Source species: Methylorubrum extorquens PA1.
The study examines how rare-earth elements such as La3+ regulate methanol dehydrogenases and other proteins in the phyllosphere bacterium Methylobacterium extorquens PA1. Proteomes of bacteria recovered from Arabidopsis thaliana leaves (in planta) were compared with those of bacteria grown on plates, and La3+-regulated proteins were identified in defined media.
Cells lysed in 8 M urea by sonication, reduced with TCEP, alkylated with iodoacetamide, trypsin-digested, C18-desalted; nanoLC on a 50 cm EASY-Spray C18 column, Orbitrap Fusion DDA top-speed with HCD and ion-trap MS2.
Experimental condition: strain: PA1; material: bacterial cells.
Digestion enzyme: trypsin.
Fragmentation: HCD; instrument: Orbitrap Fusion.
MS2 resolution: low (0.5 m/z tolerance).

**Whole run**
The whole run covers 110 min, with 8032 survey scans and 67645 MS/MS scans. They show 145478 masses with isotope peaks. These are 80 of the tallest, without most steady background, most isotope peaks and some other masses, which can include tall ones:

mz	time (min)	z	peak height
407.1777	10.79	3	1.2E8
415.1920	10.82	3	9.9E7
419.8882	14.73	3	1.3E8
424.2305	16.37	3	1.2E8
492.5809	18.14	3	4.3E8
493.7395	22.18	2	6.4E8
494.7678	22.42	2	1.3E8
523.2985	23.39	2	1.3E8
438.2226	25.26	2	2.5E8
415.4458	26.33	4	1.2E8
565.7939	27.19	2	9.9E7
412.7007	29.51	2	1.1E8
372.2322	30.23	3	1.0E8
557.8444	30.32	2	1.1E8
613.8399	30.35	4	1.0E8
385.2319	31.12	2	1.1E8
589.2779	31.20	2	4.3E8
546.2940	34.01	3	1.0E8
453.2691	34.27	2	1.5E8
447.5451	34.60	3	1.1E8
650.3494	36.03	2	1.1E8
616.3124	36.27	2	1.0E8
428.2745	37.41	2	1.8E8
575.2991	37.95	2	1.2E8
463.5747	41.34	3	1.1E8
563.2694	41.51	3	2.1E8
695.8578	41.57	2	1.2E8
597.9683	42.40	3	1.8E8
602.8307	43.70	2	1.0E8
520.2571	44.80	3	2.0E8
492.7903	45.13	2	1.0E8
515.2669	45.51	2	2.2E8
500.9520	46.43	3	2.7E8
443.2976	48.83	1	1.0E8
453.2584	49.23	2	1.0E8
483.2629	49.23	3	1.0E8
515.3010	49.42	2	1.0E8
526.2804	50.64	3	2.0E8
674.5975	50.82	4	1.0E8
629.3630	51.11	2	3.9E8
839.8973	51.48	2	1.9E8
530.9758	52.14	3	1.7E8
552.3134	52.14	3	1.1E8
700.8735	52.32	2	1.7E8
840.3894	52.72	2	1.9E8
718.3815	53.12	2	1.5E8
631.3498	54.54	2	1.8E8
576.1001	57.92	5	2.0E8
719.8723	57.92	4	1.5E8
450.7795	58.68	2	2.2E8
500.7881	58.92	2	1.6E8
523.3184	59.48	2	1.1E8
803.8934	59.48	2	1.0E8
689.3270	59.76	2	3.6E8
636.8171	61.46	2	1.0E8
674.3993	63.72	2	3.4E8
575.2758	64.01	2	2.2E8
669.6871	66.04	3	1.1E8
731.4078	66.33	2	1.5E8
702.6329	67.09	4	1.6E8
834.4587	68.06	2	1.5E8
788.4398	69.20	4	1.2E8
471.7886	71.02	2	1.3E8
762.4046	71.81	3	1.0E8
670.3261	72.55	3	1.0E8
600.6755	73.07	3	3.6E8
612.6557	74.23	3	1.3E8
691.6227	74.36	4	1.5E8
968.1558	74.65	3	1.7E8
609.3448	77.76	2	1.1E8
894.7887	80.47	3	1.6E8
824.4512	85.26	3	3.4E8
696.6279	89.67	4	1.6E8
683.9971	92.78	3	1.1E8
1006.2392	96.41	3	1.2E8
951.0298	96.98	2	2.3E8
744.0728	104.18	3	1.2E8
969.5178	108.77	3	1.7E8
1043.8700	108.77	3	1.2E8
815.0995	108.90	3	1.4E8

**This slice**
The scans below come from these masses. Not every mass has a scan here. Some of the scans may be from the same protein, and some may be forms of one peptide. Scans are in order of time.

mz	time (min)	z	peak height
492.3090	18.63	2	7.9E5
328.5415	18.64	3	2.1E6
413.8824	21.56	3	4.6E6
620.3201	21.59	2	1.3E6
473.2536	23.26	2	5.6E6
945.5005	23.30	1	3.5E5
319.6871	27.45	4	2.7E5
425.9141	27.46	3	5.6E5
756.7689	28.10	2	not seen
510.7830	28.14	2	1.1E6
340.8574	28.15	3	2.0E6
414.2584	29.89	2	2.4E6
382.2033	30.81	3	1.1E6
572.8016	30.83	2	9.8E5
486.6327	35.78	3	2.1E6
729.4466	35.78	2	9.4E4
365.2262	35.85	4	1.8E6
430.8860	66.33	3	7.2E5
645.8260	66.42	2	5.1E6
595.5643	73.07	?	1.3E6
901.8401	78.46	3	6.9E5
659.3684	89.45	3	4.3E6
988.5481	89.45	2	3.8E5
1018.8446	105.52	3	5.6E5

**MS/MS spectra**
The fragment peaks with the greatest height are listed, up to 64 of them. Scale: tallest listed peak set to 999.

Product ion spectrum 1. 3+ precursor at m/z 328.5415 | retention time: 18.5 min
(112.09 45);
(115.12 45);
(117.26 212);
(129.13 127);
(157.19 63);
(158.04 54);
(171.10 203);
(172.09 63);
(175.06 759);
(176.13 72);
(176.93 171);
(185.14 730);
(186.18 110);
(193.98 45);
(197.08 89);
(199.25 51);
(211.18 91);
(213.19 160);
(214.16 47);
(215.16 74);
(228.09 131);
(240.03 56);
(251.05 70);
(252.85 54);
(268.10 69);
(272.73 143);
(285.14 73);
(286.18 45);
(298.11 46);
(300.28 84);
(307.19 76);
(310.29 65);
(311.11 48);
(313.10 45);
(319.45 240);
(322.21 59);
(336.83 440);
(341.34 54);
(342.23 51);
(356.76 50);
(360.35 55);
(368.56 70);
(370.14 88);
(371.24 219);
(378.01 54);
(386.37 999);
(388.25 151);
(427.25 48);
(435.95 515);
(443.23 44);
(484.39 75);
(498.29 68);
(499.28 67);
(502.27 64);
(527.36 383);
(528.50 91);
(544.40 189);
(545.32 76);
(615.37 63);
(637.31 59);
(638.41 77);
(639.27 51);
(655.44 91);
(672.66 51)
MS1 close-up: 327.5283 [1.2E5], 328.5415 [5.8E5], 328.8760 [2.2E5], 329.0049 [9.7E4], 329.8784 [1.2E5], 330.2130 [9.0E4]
Putative IDs:
1. LVVQGVGRR - 98%
Peaks accounted for:
175.06  y1
185.14  a2
213.19  b2
272.73  y5^2
336.83  y6^2
371.24  y3-NH3
386.37  y7^2
388.25  y3
435.95  y8^2
544.40  y5
545.32  y5 13C

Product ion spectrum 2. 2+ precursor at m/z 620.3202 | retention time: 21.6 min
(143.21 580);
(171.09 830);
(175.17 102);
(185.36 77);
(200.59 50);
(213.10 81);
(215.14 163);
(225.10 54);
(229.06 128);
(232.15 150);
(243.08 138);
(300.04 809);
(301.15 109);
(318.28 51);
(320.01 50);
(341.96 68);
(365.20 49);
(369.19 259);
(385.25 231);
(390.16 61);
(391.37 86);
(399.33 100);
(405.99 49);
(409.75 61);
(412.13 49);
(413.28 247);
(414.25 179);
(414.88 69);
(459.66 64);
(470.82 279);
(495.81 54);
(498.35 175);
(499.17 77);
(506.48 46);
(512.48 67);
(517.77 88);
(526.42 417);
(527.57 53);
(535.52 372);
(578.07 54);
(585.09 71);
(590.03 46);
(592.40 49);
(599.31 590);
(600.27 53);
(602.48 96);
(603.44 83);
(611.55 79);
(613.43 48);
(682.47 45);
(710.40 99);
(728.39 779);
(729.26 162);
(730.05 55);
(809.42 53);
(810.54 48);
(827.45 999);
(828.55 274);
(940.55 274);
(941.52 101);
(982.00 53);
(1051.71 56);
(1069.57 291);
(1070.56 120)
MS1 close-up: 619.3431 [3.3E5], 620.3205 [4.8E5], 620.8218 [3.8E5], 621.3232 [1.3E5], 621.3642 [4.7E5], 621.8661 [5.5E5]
Putative IDs:
1. AVEIVETEHGR - 99%
Peaks accounted for:
143.21  a2
171.09  b2
175.17  y1
215.14  y2-NH3
232.15  y2
300.04  y5^2 or b3
369.19  y3
385.25  a4
413.28  b4
470.82  y8^2
498.35  y4
499.17  y4 13C
512.48  b5
526.42  y9-H2O^2
535.52  y9^2
599.31  y5
600.27  y5 13C
613.43  a6
710.40  y6-H2O
728.39  y6
729.26  y6 13C
809.42  y7-H2O
827.45  y7
828.55  y7 13C
940.55  y8
941.52  y8 13C
1069.57  y9
1070.56  y9 13C

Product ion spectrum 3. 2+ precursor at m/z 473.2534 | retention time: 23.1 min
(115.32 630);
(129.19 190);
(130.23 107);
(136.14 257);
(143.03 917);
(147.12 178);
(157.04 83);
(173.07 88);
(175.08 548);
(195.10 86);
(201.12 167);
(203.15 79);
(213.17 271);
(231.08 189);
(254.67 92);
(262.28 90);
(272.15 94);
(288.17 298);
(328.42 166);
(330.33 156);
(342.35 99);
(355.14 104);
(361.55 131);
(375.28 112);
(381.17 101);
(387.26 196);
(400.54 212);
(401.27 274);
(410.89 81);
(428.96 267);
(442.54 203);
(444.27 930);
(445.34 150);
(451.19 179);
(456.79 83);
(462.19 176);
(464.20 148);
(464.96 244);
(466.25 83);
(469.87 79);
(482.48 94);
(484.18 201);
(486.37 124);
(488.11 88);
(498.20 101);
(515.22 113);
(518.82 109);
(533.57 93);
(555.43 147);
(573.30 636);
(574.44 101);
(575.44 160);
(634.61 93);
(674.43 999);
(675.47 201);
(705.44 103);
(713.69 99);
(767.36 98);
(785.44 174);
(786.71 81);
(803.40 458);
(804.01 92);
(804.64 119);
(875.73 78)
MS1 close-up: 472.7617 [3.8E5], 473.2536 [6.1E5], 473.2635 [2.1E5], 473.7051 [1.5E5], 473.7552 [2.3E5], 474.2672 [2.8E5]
Putative IDs:
1. AAETEGVLR - 99%
Peaks accounted for:
143.03  b2
157.04  y1-H2O
175.08  y1
272.15  b3
288.17  y2
355.14  b4-H2O
387.26  y3
444.27  y4
445.34  y4 13C
464.20  precursor-H2O^2
484.18  b5-H2O
573.30  y5
574.44  y5 13C
674.43  y6
675.47  y6 13C
803.40  y7

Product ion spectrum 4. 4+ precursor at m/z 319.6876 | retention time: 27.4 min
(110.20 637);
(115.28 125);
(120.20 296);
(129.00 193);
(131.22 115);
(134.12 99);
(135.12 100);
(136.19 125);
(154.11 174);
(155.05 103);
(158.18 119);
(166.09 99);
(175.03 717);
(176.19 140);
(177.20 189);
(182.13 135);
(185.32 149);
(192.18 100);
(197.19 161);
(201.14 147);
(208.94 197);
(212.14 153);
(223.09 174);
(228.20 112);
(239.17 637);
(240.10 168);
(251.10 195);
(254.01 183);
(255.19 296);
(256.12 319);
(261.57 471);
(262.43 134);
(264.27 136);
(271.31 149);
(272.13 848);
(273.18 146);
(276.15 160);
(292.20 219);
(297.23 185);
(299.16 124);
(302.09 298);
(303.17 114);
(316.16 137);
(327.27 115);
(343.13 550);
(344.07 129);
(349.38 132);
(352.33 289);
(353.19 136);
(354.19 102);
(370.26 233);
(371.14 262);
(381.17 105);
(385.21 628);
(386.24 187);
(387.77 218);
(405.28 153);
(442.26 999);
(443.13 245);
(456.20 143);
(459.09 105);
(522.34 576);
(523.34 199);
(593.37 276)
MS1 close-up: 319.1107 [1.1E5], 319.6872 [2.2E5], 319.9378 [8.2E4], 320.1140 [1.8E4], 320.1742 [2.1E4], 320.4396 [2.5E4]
Putative IDs:
1. VRADIQAHLPR - 99%
Peaks accounted for:
110.20  H immonium
175.03  y1
228.20  a2
239.17  b2-NH3
256.12  b2
272.13  y2
297.23  y5^2
299.16  a3
327.27  b3
385.21  y3
386.24  y3 13C
442.26  b4
443.13  b4 13C
522.34  y4
523.34  y4 13C
593.37  y5

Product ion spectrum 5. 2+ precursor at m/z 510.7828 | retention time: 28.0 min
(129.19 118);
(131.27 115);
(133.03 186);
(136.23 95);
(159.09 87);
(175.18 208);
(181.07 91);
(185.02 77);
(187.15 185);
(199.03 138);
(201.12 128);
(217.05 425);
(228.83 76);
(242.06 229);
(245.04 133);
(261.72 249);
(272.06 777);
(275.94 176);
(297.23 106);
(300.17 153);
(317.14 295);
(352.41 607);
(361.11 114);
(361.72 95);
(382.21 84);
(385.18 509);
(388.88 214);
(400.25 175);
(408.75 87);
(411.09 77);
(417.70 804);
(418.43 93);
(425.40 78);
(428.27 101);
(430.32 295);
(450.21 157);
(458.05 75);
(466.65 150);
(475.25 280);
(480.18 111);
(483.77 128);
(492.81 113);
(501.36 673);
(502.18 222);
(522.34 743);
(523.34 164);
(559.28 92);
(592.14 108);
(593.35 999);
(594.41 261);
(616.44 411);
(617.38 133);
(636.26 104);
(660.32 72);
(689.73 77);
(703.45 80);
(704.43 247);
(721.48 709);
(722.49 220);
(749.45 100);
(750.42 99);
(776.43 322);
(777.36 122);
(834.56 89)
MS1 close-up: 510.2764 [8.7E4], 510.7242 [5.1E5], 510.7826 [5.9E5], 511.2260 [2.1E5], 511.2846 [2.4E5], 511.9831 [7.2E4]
Compared with scan 4, the neutral mass is about 255.17 Da lighter. The peaks in common include that scan's y1, y3, y4, y5 and y5^2. Moved by the same mass: scan 4's b4 to 187.15 (b2 here).
Putative IDs:
1. ADIQAHLPR - 99%
Peaks accounted for:
159.09  a2
175.18  y1
187.15  b2
261.72  y4^2
272.06  y2 or a3
297.23  y5^2
300.17  b3
385.18  y3
400.25  a4
411.09  b4-NH3
417.70  y7^2
428.27  b4
475.25  y8^2
522.34  y4
523.34  y4 13C
593.35  y5
594.41  y5 13C
636.26  b6
703.45  y6-H2O
704.43  y6-NH3
721.48  y6
722.49  y6 13C
749.45  b7
834.56  y7

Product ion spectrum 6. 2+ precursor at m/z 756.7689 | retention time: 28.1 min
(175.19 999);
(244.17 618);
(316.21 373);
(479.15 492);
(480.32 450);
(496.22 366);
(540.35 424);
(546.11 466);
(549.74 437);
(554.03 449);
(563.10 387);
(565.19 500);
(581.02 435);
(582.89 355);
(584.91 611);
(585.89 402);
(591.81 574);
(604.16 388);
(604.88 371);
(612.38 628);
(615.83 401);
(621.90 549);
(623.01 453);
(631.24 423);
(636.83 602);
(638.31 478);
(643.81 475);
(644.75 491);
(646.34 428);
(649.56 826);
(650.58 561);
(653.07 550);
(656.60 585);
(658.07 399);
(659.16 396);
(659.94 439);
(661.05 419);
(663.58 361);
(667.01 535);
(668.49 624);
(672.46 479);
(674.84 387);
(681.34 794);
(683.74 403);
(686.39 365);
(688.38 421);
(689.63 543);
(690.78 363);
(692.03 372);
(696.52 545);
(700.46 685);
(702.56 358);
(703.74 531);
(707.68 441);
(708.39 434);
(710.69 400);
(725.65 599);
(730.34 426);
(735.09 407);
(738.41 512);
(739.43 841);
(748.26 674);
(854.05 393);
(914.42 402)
Putative IDs: unidentified

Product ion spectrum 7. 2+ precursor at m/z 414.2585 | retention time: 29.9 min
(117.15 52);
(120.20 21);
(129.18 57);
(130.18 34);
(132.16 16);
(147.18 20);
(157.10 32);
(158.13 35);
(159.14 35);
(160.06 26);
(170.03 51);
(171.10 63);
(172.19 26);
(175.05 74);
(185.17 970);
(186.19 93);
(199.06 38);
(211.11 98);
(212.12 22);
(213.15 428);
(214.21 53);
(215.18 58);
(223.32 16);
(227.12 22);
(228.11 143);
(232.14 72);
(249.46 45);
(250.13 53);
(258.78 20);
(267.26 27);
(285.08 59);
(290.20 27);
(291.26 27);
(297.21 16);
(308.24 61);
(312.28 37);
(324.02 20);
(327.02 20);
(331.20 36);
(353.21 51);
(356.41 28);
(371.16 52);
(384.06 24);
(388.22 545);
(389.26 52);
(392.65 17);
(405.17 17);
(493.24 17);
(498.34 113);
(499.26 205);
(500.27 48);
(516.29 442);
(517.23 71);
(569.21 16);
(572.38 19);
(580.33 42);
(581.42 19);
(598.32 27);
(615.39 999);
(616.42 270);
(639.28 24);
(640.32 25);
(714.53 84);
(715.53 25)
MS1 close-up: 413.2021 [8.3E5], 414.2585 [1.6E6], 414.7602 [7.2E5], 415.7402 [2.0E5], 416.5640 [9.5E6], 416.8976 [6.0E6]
Against scan 1, this peptide measures about 156.10 Da lighter. Recurring here: scan 1's b2 and y1. Shifted by that mass: that scan's y3 to 232.14 (y2 here), y5 to 388.22 (y4 here).
Putative IDs:
1. LVVQGVGR - 99%
Peaks accounted for:
157.10  y1-H2O
158.13  y1-NH3
175.05  y1
185.17  a2
213.15  b2
215.18  y2-NH3
232.14  y2
312.28  b3
331.20  y3
371.16  y4-NH3
388.22  y4
389.26  y4 13C
498.34  y5-H2O
499.26  y5-NH3
500.27  y5-NH3 13C
516.29  y5
517.23  y5 13C
598.32  y6-NH3
615.39  y6
616.42  y6 13C
714.53  y7
715.53  y7 13C

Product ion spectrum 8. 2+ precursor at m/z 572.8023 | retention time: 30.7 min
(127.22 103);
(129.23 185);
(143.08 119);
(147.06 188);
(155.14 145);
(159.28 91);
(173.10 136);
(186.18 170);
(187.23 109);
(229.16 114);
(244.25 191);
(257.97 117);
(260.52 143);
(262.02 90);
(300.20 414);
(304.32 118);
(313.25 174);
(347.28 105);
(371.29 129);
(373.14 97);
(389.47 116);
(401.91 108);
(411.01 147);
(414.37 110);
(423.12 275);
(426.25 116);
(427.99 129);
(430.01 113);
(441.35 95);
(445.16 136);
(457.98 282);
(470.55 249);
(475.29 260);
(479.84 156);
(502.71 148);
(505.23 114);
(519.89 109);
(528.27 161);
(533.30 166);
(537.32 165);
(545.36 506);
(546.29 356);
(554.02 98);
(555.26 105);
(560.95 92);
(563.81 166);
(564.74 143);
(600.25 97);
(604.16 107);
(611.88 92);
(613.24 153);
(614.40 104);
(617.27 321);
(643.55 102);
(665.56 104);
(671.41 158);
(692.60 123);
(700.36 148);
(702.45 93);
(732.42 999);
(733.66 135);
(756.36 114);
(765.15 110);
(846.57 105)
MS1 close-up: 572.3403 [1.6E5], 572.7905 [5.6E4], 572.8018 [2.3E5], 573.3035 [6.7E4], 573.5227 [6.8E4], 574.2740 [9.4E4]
Putative IDs:
1. ADLLDAAGRDK - 99%
Peaks accounted for:
147.06  y1
262.02  y2
300.20  b3
475.29  y4
479.84  y9^2
528.27  b5
537.32  y10^2
546.29  y5
563.81  precursor-H2O^2
617.27  y6
732.42  y7

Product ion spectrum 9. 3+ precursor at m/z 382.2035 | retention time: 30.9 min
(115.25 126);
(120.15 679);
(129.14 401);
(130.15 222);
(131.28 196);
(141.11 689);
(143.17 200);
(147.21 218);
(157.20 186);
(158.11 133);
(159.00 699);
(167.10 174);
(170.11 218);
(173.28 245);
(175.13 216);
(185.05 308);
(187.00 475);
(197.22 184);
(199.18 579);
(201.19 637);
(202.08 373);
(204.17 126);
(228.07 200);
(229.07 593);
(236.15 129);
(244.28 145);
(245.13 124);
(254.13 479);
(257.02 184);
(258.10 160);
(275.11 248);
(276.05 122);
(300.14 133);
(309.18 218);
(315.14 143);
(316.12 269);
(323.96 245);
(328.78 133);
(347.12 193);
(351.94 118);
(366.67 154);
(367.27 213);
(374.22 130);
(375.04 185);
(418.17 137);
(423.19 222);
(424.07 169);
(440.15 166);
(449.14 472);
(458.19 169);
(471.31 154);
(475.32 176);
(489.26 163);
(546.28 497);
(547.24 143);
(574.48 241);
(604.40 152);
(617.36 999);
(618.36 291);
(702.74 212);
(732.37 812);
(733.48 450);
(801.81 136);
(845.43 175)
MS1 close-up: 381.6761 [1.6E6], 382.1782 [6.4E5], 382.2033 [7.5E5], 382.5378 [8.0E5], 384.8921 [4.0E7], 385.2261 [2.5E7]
The same neutral mass as scan 8, at another charge and at about the same time. Recurring here: scan 8's y1, y4, y5, y6 and y7.
Putative IDs:
1. ADLLDAAGRDK - 99%
Peaks accounted for:
129.14  y1-H2O
147.21  y1
159.00  a2
187.00  b2
300.14  b3 or b6^2
309.18  y6^2
366.67  y7^2
418.17  y3
423.19  y8^2
458.19  y4-NH3
475.32  y4
546.28  y5
547.24  y5 13C
617.36  y6
618.36  y6 13C
732.37  y7
733.48  y7 13C
845.43  y8

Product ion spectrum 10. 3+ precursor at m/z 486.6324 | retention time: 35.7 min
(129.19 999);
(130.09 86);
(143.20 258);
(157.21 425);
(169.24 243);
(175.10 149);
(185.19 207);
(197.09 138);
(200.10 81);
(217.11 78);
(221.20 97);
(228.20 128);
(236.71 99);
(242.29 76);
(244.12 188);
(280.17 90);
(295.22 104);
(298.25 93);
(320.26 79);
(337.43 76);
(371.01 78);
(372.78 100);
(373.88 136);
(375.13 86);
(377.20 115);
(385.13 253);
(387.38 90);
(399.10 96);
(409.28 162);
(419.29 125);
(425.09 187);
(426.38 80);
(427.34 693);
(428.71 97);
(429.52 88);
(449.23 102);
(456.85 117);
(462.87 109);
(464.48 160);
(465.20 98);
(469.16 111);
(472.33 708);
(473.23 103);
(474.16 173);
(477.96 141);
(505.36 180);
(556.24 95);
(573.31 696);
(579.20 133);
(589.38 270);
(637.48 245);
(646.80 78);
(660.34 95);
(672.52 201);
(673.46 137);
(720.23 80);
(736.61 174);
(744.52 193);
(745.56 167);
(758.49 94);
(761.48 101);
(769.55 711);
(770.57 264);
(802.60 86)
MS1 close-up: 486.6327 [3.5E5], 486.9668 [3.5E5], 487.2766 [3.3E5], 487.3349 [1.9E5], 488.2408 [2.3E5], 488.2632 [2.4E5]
Putative IDs:
1. ALKTFKPVTPSLR - 99%
Peaks accounted for:
175.10  y1
185.19  b2
295.22  b3-H2O
449.23  y8^2
472.33  y4
473.23  y4 13C
573.31  y5
637.48  y11^2
672.52  y6
769.55  y7
770.57  y7 13C

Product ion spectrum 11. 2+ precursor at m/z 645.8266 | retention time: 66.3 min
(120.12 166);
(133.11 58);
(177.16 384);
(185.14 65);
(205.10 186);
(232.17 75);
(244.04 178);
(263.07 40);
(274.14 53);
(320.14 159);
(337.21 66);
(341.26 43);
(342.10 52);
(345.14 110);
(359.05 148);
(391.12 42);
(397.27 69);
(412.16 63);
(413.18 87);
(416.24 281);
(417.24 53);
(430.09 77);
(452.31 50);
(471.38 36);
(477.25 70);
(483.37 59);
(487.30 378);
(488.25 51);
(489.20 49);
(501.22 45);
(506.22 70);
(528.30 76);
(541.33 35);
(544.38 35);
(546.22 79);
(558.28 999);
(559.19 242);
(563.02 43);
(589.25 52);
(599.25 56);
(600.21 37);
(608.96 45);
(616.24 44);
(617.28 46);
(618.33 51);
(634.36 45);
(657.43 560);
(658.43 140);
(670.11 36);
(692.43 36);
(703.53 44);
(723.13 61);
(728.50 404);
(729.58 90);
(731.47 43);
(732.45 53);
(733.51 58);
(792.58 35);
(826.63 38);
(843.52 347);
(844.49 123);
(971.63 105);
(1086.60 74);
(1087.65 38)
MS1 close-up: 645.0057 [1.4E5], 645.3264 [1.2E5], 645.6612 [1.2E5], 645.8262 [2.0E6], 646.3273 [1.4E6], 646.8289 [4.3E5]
Putative IDs:
1. GFDQDAVAAALRG - 99%
Peaks accounted for:
120.12  F immonium
177.16  a2
205.10  b2
232.17  y2
320.14  b3
345.14  y3
413.18  y9-H2O^2
416.24  y4
417.24  y4 13C
430.09  b4-H2O
487.30  y5
488.25  y5 13C
541.33  y6-NH3
546.22  b5-NH3
558.28  y6
559.19  y6 13C
616.24  b6-H2O
617.28  b6-NH3
634.36  b6
657.43  y7
658.43  y7 13C
728.50  y8
729.58  y8 13C
843.52  y9
844.49  y9 13C
971.63  y10
1086.60  y11
1087.65  y11 13C

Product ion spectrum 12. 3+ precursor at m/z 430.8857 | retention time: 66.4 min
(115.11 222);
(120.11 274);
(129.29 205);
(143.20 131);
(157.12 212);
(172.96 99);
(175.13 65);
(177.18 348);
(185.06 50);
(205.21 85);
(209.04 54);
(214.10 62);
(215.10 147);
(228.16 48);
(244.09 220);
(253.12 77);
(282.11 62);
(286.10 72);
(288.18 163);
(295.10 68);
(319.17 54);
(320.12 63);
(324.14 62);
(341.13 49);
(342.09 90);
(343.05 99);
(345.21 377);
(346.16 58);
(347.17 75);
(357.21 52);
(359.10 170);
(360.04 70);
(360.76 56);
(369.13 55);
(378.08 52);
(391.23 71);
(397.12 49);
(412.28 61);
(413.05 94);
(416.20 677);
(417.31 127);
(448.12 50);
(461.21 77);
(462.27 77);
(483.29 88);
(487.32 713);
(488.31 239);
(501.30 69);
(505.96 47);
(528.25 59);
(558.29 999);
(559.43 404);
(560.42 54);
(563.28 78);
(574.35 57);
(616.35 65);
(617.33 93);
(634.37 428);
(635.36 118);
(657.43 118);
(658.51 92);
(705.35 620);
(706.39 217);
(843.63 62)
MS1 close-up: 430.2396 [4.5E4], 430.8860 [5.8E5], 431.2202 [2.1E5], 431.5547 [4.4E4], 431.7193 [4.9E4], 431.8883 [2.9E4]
Same neutral mass as scan 11, at another charge and at about the same time. Recurring here: that scan's b2, b3, b6, y3, y4, y5, y6 and y7.
Putative IDs:
1. GFDQDAVAAALRG - 99%
Peaks accounted for:
120.11  F immonium
177.18  a2
205.21  b2
214.10  y2-H2O
215.10  y2-NH3
244.09  y5^2
320.12  b3
345.21  y3
416.20  y4
417.31  y4 13C
448.12  b4
487.32  y5
488.31  y5 13C
558.29  y6
559.43  y6 13C
563.28  b5
617.33  y12^2
634.37  b6
635.36  b6 13C
657.43  y7

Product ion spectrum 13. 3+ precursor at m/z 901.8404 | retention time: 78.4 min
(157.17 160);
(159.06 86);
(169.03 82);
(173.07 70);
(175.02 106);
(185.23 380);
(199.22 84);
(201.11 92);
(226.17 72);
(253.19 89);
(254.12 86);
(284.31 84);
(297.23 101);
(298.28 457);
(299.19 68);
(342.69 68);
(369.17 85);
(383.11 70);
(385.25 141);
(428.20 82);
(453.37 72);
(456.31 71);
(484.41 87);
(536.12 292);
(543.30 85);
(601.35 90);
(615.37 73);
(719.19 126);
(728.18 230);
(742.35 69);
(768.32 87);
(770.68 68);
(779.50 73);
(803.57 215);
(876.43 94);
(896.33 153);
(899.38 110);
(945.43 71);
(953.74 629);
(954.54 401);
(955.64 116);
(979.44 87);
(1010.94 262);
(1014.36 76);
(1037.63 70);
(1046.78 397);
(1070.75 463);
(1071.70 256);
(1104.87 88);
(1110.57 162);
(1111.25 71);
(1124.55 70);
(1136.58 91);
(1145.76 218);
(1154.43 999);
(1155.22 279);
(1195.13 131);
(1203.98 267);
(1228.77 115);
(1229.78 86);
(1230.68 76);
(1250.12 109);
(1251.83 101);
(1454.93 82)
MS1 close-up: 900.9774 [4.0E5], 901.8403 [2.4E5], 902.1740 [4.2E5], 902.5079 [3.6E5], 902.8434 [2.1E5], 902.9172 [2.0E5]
Putative IDs:
1. ALLVSEALRPQAPEGTPAVTTEALLR - 99%
Peaks accounted for:
157.17  y1-H2O or a2
185.23  b2
199.22  b4^2
298.28  b3
484.41  b5
536.12  y10^2
601.35  y5
719.19  y14-H2O^2
728.18  y14^2
779.50  b8-H2O
803.57  y7
876.43  y17^2
953.74  b9
954.54  b9 13C
1010.94  y19^2
1070.75  y10
1071.70  y10 13C
1110.57  y21^2
1154.43  y22^2
1203.98  y23^2
1228.77  y12
1229.78  y12 13C
1454.93  y14

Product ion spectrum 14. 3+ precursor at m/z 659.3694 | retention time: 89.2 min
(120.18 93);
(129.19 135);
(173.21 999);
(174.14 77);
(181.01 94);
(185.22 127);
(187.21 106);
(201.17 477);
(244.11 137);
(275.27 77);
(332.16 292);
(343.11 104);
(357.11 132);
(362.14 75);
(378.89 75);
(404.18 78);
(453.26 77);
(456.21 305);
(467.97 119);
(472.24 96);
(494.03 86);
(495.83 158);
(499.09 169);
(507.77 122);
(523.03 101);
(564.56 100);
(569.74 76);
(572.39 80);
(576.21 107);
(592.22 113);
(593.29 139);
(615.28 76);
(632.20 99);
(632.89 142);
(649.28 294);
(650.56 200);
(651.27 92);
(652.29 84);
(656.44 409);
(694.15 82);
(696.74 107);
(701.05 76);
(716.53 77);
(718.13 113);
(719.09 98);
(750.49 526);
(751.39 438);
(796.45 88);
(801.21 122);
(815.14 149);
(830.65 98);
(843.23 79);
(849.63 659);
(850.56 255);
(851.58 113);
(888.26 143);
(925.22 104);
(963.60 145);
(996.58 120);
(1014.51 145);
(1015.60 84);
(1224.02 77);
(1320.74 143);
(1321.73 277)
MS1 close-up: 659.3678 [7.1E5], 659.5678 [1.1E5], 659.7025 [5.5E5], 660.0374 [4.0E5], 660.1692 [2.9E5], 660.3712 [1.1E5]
Putative IDs:
1. SLVDKIPC[+57.0215]TIVTGFLGAGK - 99%
Peaks accounted for:
120.18  F immonium
129.19  y1-H2O
173.21  a2
187.21  y2-NH3
201.17  b2
275.27  y3
332.16  y4
507.77  b9^2
564.56  b10^2
649.28  y7
656.44  b6
750.49  y8
849.63  y9
850.56  y9 13C
996.58  b9-H2O
1014.51  b9
1015.60  b9 13C
1320.74  y13

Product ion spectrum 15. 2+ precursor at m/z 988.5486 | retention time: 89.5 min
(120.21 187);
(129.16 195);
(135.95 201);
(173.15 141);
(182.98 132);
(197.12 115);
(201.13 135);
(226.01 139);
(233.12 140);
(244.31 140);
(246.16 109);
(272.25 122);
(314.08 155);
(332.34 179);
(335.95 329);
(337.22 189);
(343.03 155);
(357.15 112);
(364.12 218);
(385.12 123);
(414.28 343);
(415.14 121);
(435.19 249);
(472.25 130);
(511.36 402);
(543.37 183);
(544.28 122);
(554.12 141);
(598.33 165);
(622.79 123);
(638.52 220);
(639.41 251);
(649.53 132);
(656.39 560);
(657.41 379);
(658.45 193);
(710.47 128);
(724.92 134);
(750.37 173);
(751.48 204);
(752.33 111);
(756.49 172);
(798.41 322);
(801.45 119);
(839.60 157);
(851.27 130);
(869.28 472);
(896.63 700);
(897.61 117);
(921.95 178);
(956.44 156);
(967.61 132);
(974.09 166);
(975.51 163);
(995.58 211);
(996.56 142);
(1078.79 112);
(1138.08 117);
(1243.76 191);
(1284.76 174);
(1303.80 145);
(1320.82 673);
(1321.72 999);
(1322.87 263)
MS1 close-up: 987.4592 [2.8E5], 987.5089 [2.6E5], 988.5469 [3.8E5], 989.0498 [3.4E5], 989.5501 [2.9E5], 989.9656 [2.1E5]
The same neutral mass as scan 14, at another charge and at about the same time. The peaks in common include that scan's b2, b6, y4, y7, y8 and y13.
Putative IDs:
1. SLVDKIPC[+57.0215]TIVTGFLGAGK - 90%
Peaks accounted for:
120.21  F immonium
129.16  y1-H2O
173.15  a2
201.13  b2
272.25  a3
332.34  y4
543.37  b5
638.52  b6-H2O
639.41  b6-NH3
649.53  y7
656.39  b6
750.37  y8
896.63  b8-NH3
897.61  b8-NH3 13C
1303.80  y13-NH3
1320.82  y13

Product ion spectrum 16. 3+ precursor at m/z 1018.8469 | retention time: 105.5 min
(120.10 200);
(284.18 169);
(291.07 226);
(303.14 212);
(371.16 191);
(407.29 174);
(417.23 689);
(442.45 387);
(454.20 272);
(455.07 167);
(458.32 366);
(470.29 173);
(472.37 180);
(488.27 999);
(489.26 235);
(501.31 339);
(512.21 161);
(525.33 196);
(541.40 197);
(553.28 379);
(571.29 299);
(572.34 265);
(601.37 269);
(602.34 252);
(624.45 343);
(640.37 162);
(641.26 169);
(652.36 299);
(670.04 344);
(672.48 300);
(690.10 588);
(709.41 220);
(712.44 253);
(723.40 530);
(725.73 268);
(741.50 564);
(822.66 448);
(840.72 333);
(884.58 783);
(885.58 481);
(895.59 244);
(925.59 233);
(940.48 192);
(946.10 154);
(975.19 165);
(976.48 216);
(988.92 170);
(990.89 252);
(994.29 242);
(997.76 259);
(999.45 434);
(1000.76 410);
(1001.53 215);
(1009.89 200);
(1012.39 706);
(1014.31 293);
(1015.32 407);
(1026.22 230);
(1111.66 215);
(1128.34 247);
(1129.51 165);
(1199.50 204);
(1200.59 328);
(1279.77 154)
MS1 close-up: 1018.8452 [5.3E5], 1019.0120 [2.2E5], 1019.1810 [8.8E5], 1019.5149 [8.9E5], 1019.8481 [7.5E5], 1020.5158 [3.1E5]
Putative IDs:
1. VTVDGVVAVVDGPAVAAGMFAEDPDALANQR - 99%
Peaks accounted for:
120.10  F immonium
303.14  y2
417.23  y3
454.20  b5-H2O
470.29  y4-H2O or b10^2
472.37  b5
488.27  y4
489.26  y4 13C
553.28  b6-H2O
571.29  b6
601.37  y5
652.36  b7-H2O
672.48  y6
690.10  b15^2
723.40  b8-H2O
725.73  b16^2
741.50  b8
840.72  b9
884.58  y8
885.58  y8 13C
999.45  y9
1000.76  y20^2
1111.66  b12
1128.34  y10
1129.51  y10 13C
1199.50  y11
1279.77  b14

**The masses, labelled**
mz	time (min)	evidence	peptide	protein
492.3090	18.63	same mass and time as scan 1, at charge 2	LVVQGVGRR	cobW
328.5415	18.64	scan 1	LVVQGVGRR	cobW
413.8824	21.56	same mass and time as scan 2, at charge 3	AVEIVETEHGR	cobW
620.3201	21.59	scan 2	AVEIVETEHGR	cobW
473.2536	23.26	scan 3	AAETEGVLR	cobW
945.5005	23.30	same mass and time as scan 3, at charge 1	AAETEGVLR	cobW
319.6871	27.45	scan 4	VRADIQAHLPR	cobW
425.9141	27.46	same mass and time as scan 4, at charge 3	VRADIQAHLPR	cobW
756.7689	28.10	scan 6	not assigned	-
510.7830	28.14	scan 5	ADIQAHLPR	cobW
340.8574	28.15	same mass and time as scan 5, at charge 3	ADIQAHLPR	cobW
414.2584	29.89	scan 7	LVVQGVGR	cobW
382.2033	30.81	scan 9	ADLLDAAGRDK	cobW
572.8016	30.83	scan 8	ADLLDAAGRDK	cobW
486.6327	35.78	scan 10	ALKTFKPVTPSLR	rplB
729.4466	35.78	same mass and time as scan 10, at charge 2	ALKTFKPVTPSLR	rplB
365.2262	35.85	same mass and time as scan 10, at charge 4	ALKTFKPVTPSLR	rplB
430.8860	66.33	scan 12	GFDQDAVAAALRG	cobW
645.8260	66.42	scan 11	GFDQDAVAAALRG	cobW
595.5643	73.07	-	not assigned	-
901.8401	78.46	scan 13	ALLVSEALRPQAPEGTPAVTTEALLR	Amino acid adenylation domain-containing protein (A0AAX3WCI5)
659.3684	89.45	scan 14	SLVDKIPC[+57.0215]TIVTGFLGAGK	cobW
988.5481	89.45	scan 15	SLVDKIPC[+57.0215]TIVTGFLGAGK	cobW
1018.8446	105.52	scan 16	VTVDGVVAVVDGPAVAAGMFAEDPDALANQR	cobW

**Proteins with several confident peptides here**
- Scans 1, 2, 3, 4, 5, 7, 8, 9, 11, 12, 14, 15 and 16: 10 peptides of Cobalamin biosynthesis protein CobW (cobW, A0A2N9AV09, Methylorubrum extorquens). These scans cover residues 2-20, 125-155, 186-218, 276-284, 298-306 and 332-344 of its 344 residues.